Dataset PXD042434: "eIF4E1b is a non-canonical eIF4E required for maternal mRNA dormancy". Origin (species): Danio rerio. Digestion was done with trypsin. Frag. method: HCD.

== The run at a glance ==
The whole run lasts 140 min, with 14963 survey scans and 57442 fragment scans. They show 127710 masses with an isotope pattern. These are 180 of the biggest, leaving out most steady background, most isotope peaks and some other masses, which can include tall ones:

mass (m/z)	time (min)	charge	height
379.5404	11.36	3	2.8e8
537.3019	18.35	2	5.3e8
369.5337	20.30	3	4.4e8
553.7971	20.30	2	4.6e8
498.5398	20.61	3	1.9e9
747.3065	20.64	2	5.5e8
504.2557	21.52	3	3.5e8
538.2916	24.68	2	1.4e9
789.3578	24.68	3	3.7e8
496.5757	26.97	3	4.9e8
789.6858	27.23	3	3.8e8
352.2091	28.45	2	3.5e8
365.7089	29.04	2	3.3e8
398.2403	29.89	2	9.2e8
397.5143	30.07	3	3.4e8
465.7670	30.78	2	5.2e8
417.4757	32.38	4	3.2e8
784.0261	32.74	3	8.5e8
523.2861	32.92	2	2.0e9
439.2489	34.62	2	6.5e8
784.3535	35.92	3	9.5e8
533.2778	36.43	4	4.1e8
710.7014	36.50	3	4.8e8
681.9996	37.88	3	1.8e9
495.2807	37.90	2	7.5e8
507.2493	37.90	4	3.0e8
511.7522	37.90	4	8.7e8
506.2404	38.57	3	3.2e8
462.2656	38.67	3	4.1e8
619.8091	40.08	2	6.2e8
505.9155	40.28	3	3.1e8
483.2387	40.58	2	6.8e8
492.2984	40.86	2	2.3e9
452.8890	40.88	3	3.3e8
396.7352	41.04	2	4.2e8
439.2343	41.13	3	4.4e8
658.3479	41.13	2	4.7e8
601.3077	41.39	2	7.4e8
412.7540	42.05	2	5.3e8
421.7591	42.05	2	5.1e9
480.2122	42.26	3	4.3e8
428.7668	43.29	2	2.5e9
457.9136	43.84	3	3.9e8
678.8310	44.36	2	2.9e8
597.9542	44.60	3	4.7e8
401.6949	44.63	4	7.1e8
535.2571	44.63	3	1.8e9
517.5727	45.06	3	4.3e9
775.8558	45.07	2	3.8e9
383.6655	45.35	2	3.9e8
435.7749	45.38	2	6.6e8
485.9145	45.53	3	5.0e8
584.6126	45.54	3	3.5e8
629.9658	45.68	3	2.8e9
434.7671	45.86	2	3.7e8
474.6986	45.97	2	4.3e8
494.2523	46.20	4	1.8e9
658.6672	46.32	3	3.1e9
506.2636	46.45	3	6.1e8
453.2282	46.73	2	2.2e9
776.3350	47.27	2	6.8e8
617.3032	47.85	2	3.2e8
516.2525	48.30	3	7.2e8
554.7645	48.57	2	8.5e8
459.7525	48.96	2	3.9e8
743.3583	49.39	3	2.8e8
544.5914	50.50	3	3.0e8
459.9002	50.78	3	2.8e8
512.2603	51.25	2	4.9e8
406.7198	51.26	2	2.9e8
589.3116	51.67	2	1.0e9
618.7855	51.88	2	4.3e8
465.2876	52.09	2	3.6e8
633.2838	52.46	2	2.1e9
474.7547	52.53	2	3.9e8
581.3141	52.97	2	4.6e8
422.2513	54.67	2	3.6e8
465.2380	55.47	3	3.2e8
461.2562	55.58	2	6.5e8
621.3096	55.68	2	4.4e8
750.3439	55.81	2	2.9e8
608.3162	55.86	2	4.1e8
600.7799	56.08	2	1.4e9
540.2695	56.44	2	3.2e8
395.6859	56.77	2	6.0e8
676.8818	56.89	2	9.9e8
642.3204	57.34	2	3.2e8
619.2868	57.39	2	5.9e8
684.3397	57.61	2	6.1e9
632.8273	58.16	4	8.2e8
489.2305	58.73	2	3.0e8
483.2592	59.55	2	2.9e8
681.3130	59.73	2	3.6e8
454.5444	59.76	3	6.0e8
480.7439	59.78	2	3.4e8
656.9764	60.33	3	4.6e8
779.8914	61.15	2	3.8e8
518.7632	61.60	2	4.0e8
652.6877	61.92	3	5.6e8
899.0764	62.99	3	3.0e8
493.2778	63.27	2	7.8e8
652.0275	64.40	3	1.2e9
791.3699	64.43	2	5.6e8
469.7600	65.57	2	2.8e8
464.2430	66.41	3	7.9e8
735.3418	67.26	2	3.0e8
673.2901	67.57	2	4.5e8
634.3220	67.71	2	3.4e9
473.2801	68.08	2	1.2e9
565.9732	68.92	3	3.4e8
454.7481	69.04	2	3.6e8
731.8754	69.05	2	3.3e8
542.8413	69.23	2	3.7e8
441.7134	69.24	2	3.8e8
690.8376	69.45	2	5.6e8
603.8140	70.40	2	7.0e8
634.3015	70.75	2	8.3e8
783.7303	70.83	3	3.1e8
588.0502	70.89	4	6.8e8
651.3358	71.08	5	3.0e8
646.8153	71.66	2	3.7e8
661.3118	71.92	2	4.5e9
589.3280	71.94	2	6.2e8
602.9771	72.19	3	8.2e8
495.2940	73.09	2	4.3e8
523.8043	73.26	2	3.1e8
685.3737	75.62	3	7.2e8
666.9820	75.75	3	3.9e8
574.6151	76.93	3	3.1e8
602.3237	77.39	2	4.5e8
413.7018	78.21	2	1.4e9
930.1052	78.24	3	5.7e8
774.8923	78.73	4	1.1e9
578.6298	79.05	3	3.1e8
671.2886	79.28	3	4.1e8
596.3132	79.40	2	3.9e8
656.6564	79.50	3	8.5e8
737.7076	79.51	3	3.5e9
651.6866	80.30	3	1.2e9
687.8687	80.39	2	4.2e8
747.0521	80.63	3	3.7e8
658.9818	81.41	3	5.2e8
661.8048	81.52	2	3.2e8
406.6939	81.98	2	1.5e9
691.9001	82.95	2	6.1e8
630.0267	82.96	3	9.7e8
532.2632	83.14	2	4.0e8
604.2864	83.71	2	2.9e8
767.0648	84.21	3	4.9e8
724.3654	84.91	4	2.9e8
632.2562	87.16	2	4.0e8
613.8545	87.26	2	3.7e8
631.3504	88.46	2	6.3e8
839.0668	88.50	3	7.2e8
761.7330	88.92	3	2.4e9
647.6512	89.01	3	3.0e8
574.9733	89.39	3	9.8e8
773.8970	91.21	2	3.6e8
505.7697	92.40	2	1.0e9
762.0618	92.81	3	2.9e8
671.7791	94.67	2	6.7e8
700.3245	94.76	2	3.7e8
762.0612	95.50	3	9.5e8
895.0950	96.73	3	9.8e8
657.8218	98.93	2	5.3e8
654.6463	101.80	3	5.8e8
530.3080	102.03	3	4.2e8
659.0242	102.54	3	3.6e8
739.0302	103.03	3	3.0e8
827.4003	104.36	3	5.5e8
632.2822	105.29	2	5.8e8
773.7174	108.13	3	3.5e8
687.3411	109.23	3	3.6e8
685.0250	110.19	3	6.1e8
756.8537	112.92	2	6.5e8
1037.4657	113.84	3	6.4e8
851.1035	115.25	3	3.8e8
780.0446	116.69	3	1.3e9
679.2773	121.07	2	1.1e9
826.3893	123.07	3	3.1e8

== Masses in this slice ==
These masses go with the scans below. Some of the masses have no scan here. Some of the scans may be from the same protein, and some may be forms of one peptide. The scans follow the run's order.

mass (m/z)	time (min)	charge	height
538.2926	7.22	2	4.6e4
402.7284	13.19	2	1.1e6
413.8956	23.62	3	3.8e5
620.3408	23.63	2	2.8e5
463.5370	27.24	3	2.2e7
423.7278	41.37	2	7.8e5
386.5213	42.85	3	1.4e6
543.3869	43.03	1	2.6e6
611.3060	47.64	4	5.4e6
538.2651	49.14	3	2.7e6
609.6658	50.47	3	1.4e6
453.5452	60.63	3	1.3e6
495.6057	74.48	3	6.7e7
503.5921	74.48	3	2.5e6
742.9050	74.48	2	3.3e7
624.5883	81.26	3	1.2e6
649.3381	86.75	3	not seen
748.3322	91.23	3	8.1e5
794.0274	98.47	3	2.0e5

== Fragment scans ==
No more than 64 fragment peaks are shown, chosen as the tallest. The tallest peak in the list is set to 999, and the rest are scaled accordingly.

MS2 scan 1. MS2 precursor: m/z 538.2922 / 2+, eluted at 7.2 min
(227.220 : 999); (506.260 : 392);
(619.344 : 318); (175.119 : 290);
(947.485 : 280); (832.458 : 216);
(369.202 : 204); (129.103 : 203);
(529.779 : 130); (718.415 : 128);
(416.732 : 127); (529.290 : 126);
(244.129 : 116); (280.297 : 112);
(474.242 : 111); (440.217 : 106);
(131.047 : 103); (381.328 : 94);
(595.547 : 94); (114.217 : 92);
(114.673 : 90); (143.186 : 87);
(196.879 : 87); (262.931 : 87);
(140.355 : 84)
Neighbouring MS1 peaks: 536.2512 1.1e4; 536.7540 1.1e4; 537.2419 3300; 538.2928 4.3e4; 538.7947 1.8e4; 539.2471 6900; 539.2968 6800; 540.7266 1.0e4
Matched peaks: y1 +R (175.119) | y3 +GH (369.202) | y4 +H (506.260) | y5 +L (619.344) | y6 +V (718.415) | y7 +N (832.458) | y7++ (416.732) | y8 +D (947.485) | y8++ (474.242) | b2 +KD (244.129) | b4-NH3 (440.217) | parent-H2O++ (529.290) | parent-NH3++ (529.779)
Proposed peptides:
1) KDNVLHGHR (0.99)
Source protein: DNA replication licensing factor MCM3 (mcm3l, B8JKC1)

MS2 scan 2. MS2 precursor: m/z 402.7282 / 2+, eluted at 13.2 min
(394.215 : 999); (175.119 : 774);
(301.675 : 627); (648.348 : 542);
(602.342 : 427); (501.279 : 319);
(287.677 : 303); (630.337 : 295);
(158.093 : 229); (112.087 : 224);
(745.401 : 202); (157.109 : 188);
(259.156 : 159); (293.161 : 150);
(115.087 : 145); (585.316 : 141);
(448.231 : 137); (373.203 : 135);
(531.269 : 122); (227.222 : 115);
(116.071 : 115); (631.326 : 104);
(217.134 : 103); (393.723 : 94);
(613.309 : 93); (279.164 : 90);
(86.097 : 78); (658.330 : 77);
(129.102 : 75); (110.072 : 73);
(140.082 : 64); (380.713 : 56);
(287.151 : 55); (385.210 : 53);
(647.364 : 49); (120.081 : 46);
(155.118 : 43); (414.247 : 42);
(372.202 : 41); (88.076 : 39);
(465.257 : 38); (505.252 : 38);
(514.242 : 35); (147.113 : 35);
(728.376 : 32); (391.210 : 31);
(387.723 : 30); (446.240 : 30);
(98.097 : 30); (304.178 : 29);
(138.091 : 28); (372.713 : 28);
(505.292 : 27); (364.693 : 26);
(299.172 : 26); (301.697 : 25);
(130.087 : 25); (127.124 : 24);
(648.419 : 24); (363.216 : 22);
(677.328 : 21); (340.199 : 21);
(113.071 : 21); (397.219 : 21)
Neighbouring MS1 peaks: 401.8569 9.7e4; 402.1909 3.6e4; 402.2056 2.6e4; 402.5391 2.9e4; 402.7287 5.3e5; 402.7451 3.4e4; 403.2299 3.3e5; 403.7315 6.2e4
Matched peaks: y1 +R (175.119) | y4 +GT[Dehydrated]V (414.247) | y5 +S (501.279) | y6 +F (648.348) | b2 +RF (304.178) | b3 +S (391.210) | b4 +G (448.231) | b5 +T[Dehydrated] (531.269) | b6 +V (630.337) | y1-H2O (157.109) | y1-NH3 (158.093) | y3-NH3 (340.199) | y4-NH3 (397.219) | y6-NH3 (631.326) | b2-NH3 (287.151) | b3-H2O (373.203) | b5-NH3 (514.242) | b6-NH3 (613.309) | a3 (363.216) | a6 (602.342) | parent-H2O++ (393.723) | parent-NH3++ (394.215) | Imm-R-NH3 (112.087) | Imm-F (120.081)
Proposed peptides:
1) RFSGT[Dehydrated]VR (0.90)
Source protein: Large ribosomal subunit protein uL1 (rpl10a, Q6PC69)

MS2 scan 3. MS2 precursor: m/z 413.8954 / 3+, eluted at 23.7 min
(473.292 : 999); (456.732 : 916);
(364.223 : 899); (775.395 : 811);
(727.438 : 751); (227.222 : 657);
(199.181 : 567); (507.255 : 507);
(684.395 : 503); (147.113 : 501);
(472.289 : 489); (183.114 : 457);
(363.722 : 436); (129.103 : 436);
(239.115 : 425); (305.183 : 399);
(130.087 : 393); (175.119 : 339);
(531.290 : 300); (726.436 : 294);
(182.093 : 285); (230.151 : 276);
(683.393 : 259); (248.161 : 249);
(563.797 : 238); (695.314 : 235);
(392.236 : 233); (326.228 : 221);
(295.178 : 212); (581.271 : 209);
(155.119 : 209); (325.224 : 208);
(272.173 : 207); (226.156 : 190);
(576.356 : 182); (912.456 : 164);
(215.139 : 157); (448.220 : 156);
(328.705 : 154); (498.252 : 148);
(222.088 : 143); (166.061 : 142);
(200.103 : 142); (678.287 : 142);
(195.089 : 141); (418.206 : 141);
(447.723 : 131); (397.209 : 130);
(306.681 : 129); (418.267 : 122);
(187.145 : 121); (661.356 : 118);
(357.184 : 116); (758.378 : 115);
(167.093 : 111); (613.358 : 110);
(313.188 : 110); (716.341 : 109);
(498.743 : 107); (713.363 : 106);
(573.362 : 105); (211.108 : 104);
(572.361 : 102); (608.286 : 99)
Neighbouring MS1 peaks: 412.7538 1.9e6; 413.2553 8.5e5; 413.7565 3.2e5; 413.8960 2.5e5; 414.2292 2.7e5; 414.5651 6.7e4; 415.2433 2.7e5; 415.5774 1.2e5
Matched peaks: y1 +K (147.113) | y2 +T (248.161) | y3 +G (305.183) | y4 +L (418.267) | y6 +EN (661.356) | y7 +N (775.395) | y8 +H (912.456) | y8++ (456.732) | y9++ +T (507.255) | y10++ +L (563.797) | y1-H2O (129.103) | y1-NH3 (130.087) | y2-H2O (230.151) | y8-H2O++ (447.723) | y8-NH3++ (448.220) | y9-H2O++ (498.252) | y9-NH3++ (498.743) | a2 (199.181)
Proposed peptides:
1) LLTHNENLGTK (0.99)
Source protein: Large ribosomal subunit protein uL1 (rpl10a, Q6PC69)

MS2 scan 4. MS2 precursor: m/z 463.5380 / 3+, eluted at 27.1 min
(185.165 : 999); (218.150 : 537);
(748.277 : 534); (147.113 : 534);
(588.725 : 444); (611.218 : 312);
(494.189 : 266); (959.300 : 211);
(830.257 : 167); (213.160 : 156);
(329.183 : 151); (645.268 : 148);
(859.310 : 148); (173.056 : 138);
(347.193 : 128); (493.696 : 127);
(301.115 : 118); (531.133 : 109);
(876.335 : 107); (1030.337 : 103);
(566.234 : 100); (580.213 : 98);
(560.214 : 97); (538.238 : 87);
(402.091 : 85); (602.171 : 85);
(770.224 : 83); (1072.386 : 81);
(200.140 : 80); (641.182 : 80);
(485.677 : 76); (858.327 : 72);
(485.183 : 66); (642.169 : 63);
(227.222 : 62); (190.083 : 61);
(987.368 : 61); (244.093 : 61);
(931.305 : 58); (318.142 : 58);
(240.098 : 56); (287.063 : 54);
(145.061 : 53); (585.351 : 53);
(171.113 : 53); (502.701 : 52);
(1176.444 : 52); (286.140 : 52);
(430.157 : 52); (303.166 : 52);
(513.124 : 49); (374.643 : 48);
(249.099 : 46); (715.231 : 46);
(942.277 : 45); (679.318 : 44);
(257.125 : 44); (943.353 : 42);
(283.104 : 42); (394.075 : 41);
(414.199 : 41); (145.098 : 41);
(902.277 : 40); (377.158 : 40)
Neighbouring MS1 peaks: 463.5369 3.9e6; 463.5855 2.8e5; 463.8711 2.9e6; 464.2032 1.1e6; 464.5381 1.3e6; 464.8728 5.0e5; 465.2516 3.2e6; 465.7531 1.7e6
Matched peaks: y1 +K (147.113) | y2 +A (218.150) | y3 +E (347.193) | y5 +C[+45.9877]D (611.218) | y6 +H (748.277) | y6++ (374.643) | y7 +Q (876.335) | y8++ +Q (502.701) | y9++ +D (560.214) | y10 +G (1176.444) | y10++ (588.725) | y11++ +L (645.268) | b2 +VL (213.160) | y2-H2O (200.140) | y3-H2O (329.183) | y7-H2O (858.327) | y7-NH3 (859.310) | y7-NH3++ (430.157) | y8-NH3 (987.368) | y8-H2O++ (493.696) | y8-NH3++ (494.189) | y10-NH3++ (580.213) | a2 (185.165) | internal GD-CO (145.061) | internal LG (171.113) | internal GD (173.056) | internal DQ (244.093) | internal QQ (257.125) | internal LGD (286.140) | internal HC[+45.9877] (287.063) | internal GDQ (301.115) | internal C[+45.9877]DE (394.075) | internal HC[+45.9877]D (402.091) | internal LGDQ (414.199) | internal HC[+45.9877]DE (531.133)
Proposed peptides:
1) VLGDQQHC[+45.9877]DEAK (0.90)
Source protein: Large ribosomal subunit protein uL1 (rpl10a, Q6PC69)

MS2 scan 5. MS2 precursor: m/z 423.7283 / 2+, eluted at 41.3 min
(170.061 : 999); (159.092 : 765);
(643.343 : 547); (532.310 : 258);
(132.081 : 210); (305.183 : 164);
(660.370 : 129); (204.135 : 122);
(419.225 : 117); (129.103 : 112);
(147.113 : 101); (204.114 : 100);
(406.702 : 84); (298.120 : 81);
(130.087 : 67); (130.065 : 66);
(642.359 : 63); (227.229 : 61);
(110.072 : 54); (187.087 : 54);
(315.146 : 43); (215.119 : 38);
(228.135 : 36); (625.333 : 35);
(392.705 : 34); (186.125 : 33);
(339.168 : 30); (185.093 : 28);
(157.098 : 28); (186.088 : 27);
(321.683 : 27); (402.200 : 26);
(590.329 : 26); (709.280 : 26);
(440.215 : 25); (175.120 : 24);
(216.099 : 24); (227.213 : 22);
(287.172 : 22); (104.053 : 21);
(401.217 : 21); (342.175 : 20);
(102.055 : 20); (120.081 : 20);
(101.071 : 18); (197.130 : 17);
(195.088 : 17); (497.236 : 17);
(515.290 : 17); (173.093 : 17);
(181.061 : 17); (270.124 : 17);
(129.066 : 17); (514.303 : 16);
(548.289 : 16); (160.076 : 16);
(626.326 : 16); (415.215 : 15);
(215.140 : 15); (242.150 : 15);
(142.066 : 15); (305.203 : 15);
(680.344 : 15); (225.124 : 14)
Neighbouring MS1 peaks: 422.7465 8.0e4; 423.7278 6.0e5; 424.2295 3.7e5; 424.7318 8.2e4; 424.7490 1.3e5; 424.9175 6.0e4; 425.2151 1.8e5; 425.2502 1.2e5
Matched peaks: y1 +K (147.113) | y2 +G (204.135) | y3 +T (305.183) | y4 +N (419.225) | y5 +L (532.310) | y6 +Q (660.370) | b2 +WQ (315.146) | y1-H2O (129.103) | y1-NH3 (130.087) | y2-H2O (186.125) | y3-H2O (287.172) | y4-H2O (401.217) | y4-NH3 (402.200) | y5-H2O (514.303) | y6-H2O (642.359) | y6-NH3 (643.343) | y6-H2O++ (321.683) | b2-NH3 (298.120) | parent-NH3++ (415.215) | internal NT (216.099) | internal LN (228.135) | internal QL (242.150) | Imm-Q (101.071) | Imm-W (159.092)
Proposed peptides:
1) WQLNTGK (0.99)
Source protein: Uncharacterized protein isoform X1 (si:ch211-244b2.4, A0AC58J6K4)

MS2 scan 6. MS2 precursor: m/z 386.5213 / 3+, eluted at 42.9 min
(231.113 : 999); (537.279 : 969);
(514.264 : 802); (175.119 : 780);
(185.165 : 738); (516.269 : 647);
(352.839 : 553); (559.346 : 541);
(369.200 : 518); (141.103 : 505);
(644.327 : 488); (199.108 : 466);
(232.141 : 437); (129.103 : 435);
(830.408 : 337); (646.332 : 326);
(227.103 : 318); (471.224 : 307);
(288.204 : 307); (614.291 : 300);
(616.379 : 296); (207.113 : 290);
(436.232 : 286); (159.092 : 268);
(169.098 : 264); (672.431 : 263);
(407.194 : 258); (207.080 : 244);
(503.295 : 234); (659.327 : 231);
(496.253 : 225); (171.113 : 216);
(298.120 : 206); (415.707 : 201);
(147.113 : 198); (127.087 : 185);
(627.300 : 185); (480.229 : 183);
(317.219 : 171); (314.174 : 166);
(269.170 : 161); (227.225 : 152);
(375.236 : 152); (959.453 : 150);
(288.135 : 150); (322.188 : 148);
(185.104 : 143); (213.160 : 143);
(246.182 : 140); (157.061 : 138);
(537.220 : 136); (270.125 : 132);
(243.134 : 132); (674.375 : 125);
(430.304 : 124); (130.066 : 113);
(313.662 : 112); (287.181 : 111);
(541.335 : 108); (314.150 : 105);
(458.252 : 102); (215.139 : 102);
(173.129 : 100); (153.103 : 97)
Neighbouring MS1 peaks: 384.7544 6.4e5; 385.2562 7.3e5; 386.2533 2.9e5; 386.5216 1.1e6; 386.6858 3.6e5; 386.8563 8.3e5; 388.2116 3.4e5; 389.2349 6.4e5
Matched peaks: y1 +R (175.119) | y2 +G (232.141) | y3 +H (369.200) | y3++ (185.104) | y4 +F (516.269) | y5 +Q (644.327) | y6 +W (830.408) | y6++ (415.707) | y7 +E (959.453) | y7++ (480.229) | y8+++ +P (352.839) | b2 +TP (199.108) | y5-NH3 (627.300) | y6-NH3++ (407.194) | y7-H2O++ (471.224) | a2 (171.113) | Imm-W (159.092)
Proposed peptides:
1) TPEWQFHGR (0.99)
Source protein: Uncharacterized protein isoform X1 (si:ch211-244b2.4, A0AC58J6K4)

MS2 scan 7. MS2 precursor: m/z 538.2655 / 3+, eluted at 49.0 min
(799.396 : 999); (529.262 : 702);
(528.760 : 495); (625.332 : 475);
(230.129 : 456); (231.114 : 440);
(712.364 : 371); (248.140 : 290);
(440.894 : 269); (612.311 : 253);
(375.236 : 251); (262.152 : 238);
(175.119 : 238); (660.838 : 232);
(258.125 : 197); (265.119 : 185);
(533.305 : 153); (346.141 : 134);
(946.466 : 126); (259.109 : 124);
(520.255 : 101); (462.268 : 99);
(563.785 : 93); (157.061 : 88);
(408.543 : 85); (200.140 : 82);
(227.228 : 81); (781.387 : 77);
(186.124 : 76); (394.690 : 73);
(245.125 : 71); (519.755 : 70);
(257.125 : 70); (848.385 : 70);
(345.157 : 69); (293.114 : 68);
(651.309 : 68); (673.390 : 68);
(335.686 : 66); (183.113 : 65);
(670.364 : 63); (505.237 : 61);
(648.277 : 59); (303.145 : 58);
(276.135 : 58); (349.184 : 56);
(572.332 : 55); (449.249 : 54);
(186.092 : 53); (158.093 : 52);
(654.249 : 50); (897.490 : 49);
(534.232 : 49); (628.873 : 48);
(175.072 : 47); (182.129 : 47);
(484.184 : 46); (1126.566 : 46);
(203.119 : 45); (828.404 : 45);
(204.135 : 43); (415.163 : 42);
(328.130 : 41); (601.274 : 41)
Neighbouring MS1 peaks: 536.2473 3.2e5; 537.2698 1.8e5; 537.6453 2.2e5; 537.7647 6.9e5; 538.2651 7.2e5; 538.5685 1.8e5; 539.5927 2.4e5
Matched peaks: y1 +R (175.119) | y2 +S (262.152) | y3 +S (349.184) | y4 +L (462.268) | y5 +A (533.305) | y6 +H (670.364) | y6++ (335.686) | y9 +GGL (897.490) | y9++ (449.249) | y11 +ND (1126.566) | y11++ (563.785) | y12++ +P (612.311) | y12+++ (408.543) | y13++ +P (660.838) | y13+++ (440.894) | b2 +YE (293.114) | y1-NH3 (158.093) | y2-NH3 (245.125) | a2 (265.119)
Proposed peptides:
1) YEPPNDGGLHALSSR (0.99)
Source protein: Uncharacterized protein isoform X1 (si:ch211-244b2.4, A0AC58J6K4)
Likely also present: QFSSSYLSR/2 at m/z 537.76, with b2 (276.135) | y3 (375.236) | y5 (625.332) | y6 (712.364) | y7 (799.396) | y8 (946.466)

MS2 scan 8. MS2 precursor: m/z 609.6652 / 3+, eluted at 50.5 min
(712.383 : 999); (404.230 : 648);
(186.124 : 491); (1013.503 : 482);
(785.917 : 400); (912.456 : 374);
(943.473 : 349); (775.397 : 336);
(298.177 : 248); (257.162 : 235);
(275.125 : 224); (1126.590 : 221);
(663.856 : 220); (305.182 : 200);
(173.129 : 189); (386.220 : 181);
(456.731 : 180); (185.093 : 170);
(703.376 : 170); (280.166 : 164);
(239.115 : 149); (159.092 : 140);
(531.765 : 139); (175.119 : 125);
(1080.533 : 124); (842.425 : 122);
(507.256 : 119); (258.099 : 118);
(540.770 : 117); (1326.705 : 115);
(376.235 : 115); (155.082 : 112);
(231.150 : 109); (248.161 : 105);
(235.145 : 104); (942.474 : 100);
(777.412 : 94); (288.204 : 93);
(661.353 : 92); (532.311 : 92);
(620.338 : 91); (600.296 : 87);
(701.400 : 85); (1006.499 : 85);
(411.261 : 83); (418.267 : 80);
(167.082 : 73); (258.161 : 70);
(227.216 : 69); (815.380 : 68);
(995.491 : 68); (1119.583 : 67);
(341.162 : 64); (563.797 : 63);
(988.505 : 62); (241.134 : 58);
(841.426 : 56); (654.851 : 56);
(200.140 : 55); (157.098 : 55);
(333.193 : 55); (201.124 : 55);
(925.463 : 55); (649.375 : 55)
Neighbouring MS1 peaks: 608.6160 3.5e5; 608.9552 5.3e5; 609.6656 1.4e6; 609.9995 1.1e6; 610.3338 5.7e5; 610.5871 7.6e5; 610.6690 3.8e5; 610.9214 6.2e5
Relative to scan 3, the neutral mass is about 587.31 Da heavier. Recurring here: scan 3's y3, y4, y6, y7, y8, y8++, y9++ and y10++.
Matched peaks: y2 +TK (248.161) | y3 +G (305.182) | y4 +L (418.267) | y5 +N (532.311) | y6 +E (661.353) | y7 +N (775.397) | y8 +H (912.456) | y8++ (456.731) | y9 +T (1013.503) | y9++ (507.256) | y10 +L (1126.590) | y10++ (563.797) | y11++ +L (620.338) | y12 +S (1326.705) | y12++ (663.856) | y13++ +P (712.383) | y14++ +F (785.917) | b3 +AGK (257.162) | b4 +F (404.230) | b7 +PSL (701.400) | y4-NH3++ (201.124) | y9-H2O (995.491) | y12-H2O++ (654.851) | y13-H2O++ (703.376) | b4-H2O (386.220) | a4 (376.235) | internal PS-CO (157.098) | internal PS-H2O (167.082) | internal PS (185.093) | internal GK (186.124) | internal TH (239.115) | internal PSL-H2O (280.166) | internal PSL (298.177) | internal GKF (333.193) | internal PSLL (411.261)
Proposed peptides:
1) AGKFPSLLTHNENLGTK (0.99)
Source protein: Large ribosomal subunit protein uL1 (rpl10a, Q6PC69)

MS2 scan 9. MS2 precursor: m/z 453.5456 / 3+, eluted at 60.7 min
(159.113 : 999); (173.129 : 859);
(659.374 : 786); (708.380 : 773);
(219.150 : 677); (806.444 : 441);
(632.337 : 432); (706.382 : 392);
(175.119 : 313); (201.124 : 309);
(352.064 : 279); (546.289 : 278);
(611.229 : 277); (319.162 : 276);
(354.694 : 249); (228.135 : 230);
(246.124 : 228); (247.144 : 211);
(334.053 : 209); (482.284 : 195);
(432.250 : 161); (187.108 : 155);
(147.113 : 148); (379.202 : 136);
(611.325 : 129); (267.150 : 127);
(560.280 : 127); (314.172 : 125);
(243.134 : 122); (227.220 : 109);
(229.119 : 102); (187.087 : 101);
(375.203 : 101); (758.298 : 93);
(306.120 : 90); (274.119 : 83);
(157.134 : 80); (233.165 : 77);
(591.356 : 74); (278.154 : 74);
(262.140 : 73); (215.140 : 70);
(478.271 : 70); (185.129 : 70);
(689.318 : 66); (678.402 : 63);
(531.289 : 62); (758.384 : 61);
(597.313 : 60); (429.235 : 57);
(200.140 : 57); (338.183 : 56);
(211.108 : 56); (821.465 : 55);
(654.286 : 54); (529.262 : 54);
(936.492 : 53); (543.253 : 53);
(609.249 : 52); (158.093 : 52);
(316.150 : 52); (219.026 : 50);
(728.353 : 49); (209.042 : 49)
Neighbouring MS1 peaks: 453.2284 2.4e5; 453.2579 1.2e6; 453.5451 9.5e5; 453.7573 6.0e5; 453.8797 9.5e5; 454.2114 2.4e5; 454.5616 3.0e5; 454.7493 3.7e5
Matched peaks: y1 +R (175.119) | y4 +GHL (482.284) | y5 +E (611.325) | y6 +P (708.380) | y6++ (354.694) | y7 +L (821.465) | y8 +D (936.492) | b2 +SV (187.108) | y1-NH3 (158.093) | a2 (159.113) | internal SDL (316.150) | internal C[+45.9877]SD-H2O (334.053) | internal C[+45.9877]SD (352.064)
Proposed peptides:
1) SVC[+45.9877]SDLPEGHLR (0.90)
Source protein: poly(ADP-ribose) glycohydrolase (parga, E7F2B6)

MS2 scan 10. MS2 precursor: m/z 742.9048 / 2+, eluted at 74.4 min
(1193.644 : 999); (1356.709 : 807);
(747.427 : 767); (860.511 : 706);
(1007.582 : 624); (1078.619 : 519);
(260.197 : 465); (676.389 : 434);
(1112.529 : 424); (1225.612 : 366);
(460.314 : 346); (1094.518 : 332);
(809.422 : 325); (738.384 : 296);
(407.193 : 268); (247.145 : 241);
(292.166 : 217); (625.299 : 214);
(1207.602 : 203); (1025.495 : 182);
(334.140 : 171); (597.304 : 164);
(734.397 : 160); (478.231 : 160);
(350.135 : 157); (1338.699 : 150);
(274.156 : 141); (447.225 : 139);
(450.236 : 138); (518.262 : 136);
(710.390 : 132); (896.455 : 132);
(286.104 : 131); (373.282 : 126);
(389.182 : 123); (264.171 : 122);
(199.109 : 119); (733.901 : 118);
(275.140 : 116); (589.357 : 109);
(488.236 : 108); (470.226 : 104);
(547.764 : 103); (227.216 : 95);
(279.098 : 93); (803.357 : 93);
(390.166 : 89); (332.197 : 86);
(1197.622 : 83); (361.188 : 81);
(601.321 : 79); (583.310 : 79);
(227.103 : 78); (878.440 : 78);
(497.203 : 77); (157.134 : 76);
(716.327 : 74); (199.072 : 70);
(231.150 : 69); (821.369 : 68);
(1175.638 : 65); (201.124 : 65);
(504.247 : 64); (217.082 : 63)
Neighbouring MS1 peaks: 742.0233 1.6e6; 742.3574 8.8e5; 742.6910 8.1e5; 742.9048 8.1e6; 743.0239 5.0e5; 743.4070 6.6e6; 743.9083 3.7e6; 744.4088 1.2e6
Matched peaks: y2 +IK (260.197) | y3 +L (373.282) | y4 +S (460.314) | y5 +E (589.357) | y6 +S (676.389) | y7 +A (747.427) | y8 +L (860.511) | y9 +F (1007.582) | y10 +A (1078.619) | y11 +D (1193.644) | y12 +Y (1356.709) | b2 +KY (292.166) | b3 +D (407.193) | b4 +A (478.231) | b5 +F (625.299) | b6 +L (738.384) | b7 +A (809.422) | b8 +S (896.455) | b9 +E (1025.495) | b10 +S (1112.529) | b11 +L (1225.612) | b12 +I (1338.699) | y11-H2O (1175.638) | b2-H2O (274.156) | b2-NH3 (275.140) | b3-H2O (389.182) | b3-NH3 (390.166) | b8-H2O (878.440) | b9-H2O++ (504.247) | b10-H2O (1094.518) | b10-H2O++ (547.764) | b11-H2O (1207.602) | a2 (264.171) | a4 (450.236) | a5 (597.304) | a6 (710.390) | a11 (1197.622) | parent-H2O++ (733.901) | parent-NH3++ (734.397) | internal SE-H2O (199.072) | internal SL (201.124) | internal SE (217.082) | internal YD (279.098) | internal AFL (332.197) | internal DAF (334.140) | internal YDA (350.135) | internal DAFL (447.225) | internal YDAF (497.203)
Proposed peptides:
1) KYDAFLASESLIK (0.99)
Source protein: Large ribosomal subunit protein uL1 (rpl10a, Q6PC69)

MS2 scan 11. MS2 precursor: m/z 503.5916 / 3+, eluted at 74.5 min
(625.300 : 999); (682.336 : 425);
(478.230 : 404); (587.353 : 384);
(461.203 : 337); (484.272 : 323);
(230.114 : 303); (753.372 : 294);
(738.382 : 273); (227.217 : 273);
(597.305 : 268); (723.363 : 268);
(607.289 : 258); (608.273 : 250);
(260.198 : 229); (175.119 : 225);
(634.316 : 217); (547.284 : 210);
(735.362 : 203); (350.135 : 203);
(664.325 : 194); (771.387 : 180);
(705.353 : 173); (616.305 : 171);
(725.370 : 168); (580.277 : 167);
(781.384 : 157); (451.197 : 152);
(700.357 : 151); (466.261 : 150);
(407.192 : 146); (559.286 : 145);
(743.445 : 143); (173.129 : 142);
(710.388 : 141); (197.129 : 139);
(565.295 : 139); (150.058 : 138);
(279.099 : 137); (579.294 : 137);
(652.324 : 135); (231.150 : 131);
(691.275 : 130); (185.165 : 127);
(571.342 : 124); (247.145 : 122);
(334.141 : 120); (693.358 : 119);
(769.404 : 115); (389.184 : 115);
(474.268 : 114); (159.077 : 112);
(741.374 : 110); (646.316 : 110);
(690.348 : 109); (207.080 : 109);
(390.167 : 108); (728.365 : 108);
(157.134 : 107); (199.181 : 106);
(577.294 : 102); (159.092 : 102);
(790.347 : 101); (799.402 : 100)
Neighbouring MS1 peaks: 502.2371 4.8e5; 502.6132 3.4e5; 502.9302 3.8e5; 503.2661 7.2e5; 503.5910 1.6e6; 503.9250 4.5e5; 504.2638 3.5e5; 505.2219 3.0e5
Compared with scan 10, the neutral mass is about 23.96 Da heavier. The peaks in common include that scan's b3, b4, b5, b6 and y2. Shifted by that mass: that scan's y6 to 700.357, y7 to 771.387.
Matched peaks: y2 +IK (260.198) | y6 (700.357) | y7 +A (771.387) | b3 +KYD (407.192) | b4 +A (478.230) | b5 +F (625.300) | b6 +L (738.382) | y6-H2O (682.336) | y7-H2O (753.372) | b3-H2O (389.184) | b3-NH3 (390.167) | b4-NH3 (461.203) | b5-H2O (607.289) | b5-NH3 (608.273) | a5 (597.305) | a6 (710.388) | internal DAF (334.141) | internal YDA (350.135)
Proposed peptides:
1) KYDAFLASESLIK plus an aluminium ion in place of three protons (+23.958 Da), site not determined (0.90)
Source protein: Large ribosomal subunit protein uL1 (rpl10a, Q6PC69)

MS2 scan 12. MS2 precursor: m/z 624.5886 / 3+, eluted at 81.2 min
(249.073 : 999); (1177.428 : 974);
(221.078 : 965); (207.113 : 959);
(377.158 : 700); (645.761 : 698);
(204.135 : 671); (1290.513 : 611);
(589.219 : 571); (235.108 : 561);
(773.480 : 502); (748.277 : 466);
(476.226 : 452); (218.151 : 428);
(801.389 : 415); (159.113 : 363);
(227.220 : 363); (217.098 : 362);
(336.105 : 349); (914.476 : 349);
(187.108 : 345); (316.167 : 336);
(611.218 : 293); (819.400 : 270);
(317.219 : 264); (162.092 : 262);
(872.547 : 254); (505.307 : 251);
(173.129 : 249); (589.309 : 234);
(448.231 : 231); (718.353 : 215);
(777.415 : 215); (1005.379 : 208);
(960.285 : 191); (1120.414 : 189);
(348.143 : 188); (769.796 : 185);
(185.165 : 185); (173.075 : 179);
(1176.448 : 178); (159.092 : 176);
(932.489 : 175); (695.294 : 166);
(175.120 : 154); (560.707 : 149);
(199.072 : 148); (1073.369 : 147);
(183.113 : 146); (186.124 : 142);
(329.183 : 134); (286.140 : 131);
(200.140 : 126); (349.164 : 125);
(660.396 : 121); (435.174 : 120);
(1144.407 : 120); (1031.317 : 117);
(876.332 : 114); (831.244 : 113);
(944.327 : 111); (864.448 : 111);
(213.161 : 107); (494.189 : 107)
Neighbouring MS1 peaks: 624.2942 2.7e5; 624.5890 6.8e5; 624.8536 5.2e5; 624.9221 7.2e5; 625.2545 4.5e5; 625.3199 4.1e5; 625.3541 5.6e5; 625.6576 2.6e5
Compared with scan 4, this peptide measures about 483.15 Da heavier. Shared peaks include scan 4's y2, y5, y6 and y7.
Matched peaks: y2 +AK (218.151) | y5 +C[+45.9877]DE (611.218) | y6 +H (748.277) | y7 +Q (876.332) | y8 +Q[+0.9840] (1005.379) | y9 +D (1120.414) | y9++ (560.707) | y10 +G (1177.428) | y10++ (589.219) | y11 +L (1290.513) | y11++ (645.761) | y12++ +V (695.294) | y13++ +C[+45.9877] (769.796) | b2 +FS (235.108) | y2-H2O (200.140) | y3-H2O (329.183) | y8-H2O++ (494.189) | b2-H2O (217.098) | b3-H2O (316.167) | a2 (207.113) | internal LGD (286.140) | internal SVC[+45.9877] (336.105) | internal VC[+45.9877]V (348.143) | internal SVC[+45.9877]V (435.174)
Proposed peptides:
1) FSVC[+45.9877]VLGDQ[+0.9840]QHC[+45.9877]DEAK (0.85)
2) FSVC[+45.9877]VLGDQQ[+0.9840]HC[+45.9877]DEAK (0.05)
Source protein: Large ribosomal subunit protein uL1 (rpl10a, Q6PC69)

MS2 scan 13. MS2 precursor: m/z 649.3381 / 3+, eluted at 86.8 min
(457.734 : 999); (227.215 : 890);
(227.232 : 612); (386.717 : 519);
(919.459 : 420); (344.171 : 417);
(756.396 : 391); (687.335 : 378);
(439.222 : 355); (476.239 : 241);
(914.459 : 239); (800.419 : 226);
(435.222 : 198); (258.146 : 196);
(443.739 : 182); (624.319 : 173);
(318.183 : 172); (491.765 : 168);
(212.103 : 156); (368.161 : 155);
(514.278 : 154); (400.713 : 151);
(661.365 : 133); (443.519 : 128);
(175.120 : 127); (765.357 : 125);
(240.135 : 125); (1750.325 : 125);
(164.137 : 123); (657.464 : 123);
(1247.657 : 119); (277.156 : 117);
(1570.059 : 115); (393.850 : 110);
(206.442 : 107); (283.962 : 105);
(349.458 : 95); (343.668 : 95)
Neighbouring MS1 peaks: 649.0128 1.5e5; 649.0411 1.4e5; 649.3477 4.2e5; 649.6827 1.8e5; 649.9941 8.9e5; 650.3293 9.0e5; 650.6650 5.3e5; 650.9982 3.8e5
Matched peaks: y3 +YEK (439.222) | y6 +GFL (756.396) | y7 +Y (919.459) | b4 (476.239) | b6 +PN (687.335) | b6++ (344.171) | b7 +I (800.419) | b7++ (400.713) | b8 +N (914.459) | b8++ (457.734) | b9++ +L (514.278) | b11++ +YG (624.319) | y2-H2O (258.146) | internal PN (212.103) | internal LY (277.156) | internal GFL (318.183) | internal YGF (368.161)
Proposed peptides:
1) [Gln->pyro-Glu]-QAHRPNINLYGFLYEK (0.99)
Source protein: poly(ADP-ribose) glycohydrolase (parga, E7F2B6)

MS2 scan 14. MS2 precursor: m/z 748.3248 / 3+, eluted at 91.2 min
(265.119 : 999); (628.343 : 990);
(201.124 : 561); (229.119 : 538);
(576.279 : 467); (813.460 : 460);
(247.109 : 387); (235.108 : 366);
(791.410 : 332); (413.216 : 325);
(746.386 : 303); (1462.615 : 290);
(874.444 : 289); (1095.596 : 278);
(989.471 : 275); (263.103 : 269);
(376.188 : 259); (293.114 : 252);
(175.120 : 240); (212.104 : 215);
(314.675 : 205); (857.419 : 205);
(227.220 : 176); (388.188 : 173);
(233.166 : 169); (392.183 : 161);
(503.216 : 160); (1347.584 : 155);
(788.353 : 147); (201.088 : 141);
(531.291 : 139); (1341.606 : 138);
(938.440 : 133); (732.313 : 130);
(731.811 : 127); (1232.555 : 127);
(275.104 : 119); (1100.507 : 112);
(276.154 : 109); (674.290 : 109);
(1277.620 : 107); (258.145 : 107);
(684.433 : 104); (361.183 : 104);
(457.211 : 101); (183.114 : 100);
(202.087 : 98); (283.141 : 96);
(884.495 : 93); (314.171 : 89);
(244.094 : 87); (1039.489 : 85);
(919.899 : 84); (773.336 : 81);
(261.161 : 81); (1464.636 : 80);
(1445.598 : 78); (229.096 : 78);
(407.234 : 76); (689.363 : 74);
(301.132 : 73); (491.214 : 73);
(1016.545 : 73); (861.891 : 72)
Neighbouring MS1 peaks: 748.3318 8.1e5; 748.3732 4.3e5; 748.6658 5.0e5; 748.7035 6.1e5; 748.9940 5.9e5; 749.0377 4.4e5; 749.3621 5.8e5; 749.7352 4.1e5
Matched peaks: y2 +EK (276.154) | y3 +H (413.216) | y4 +Y (576.279) | y5 +I (689.363) | y6 +G (746.386) | y7 +Q (874.444) | y8 +D (989.471) | y10 +DQ (1232.555) | y11 +D (1347.584) | y11++ (674.290) | y12 +D (1462.615) | y12++ (731.811) | y13++ +L (788.353) | y14++ +F (861.891) | b2 +EY (293.114) | y2-H2O (258.145) | y7-NH3 (857.419) | y9-NH3 (1100.507) | y12-NH3 (1445.598) | b2-H2O (275.104) | b3-H2O (388.188) | b4-H2O (503.216) | a2 (265.119) | internal LDF (376.188) | internal YLD (392.183) | internal DFLD (491.214) | y12++ 13C (732.313)
Proposed peptides:
1) EYLDFLDDDQDQGIYHEK (0.90)
Source protein: DNA replication licensing factor MCM3 (mcm3l, B8JKC1)

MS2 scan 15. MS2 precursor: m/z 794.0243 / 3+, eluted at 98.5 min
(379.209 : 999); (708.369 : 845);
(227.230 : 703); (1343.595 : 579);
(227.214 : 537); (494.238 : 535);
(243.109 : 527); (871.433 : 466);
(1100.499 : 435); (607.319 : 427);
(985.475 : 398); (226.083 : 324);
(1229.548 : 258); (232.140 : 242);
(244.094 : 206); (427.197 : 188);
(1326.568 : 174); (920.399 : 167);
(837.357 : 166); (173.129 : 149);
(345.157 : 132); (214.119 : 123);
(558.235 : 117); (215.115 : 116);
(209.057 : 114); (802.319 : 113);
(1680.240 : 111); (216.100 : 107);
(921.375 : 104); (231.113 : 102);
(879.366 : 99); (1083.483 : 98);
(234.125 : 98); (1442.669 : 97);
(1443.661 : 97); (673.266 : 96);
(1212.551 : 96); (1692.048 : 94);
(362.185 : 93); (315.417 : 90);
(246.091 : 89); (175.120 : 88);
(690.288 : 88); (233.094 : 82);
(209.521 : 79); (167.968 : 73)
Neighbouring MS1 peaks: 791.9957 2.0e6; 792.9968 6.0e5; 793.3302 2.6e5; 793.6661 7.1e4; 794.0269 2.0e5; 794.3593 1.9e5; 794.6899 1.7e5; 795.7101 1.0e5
Matched peaks: y1 +R (175.120) | y2 +G (232.140) | y3 +F (379.209) | y4 +D (494.238) | y5 +L (607.319) | y6 +T (708.369) | y7 +Y (871.433) | y8 +N (985.475) | y9 +D (1100.499) | y10 +E (1229.548) | y11 +N (1343.595) | y12 +V (1442.669) | b2 +NQ (243.109) | b6 (690.288) | b7 +F (837.357) | y3-NH3 (362.185) | y9-NH3 (1083.483) | y11-NH3 (1326.568) | b2-NH3 (226.083) | b4-H2O (427.197) | b5-H2O (558.235) | b6-NH3 (673.266) | b8-H2O (920.399) | b8-NH3 (921.375) | a2 (215.115) | internal VN (214.119) | internal NE-CO (216.100) | internal TM (233.094) | internal NE (244.094) | internal MN (246.091) | y12 13C (1443.661)
Proposed peptides:
1) NQTTMNFTVNEDNYTLDFGR (0.99)
Source protein: Uncharacterized protein isoform X1 (si:ch211-244b2.4, A0AC58J6K4)

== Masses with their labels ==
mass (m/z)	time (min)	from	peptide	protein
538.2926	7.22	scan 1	KDNVLHGHR	mcm3l
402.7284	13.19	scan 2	RFSGT[Dehydrated]VR	rpl10a
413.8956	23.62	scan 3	LLTHNENLGTK	rpl10a
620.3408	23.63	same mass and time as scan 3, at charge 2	LLTHNENLGTK	rpl10a
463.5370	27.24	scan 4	VLGDQQHC[+45.9877]DEAK	rpl10a
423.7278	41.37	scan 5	WQLNTGK	si:ch211-244b2.4
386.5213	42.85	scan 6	TPEWQFHGR	si:ch211-244b2.4
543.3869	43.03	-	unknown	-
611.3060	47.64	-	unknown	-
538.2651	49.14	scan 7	YEPPNDGGLHALSSR	si:ch211-244b2.4
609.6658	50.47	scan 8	AGKFPSLLTHNENLGTK	rpl10a
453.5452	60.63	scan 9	SVC[+45.9877]SDLPEGHLR	parga
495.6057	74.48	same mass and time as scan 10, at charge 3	KYDAFLASESLIK	rpl10a
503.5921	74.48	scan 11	KYDAFLASESLIK and an aluminium ion in place of three protons (+23.958 Da), position not fixed by the fragments	rpl10a
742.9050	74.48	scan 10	KYDAFLASESLIK	rpl10a
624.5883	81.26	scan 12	FSVC[+45.9877]VLGDQ[+0.9840]QHC[+45.9877]DEAK (site uncertain)	rpl10a
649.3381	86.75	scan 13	[Gln->pyro-Glu]-QAHRPNINLYGFLYEK	parga
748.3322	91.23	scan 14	EYLDFLDDDQDQGIYHEK	mcm3l
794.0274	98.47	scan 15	NQTTMNFTVNEDNYTLDFGR	si:ch211-244b2.4

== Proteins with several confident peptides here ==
- Scans 1 and 14: 2 peptides of DNA replication licensing factor MCM3 (mcm3l, B8JKC1). These scans cover residues 16-33 and 546-554 of its 807 residues.
- Scans 2, 3, 4, 8, 10, 11 and 12: 6 peptides of Large ribosomal subunit protein uL1 (rpl10a, Q6PC69). These scans cover residues 47-53, 62-77, 105-117 and 130-146 of its 216 residues.
- Scans 5, 6, 7 and 15: 4 peptides of Uncharacterized protein isoform X1 (si:ch211-244b2.4, A0AC58J6K4). These scans cover residues 135-141, 275-289, 301-309 and 335-354 of its 371 residues.
- Scans 9 and 13: 2 peptides of poly(ADP-ribose) glycohydrolase (parga, E7F2B6). These scans cover residues 157-168 and 736-751 of its 777 residues.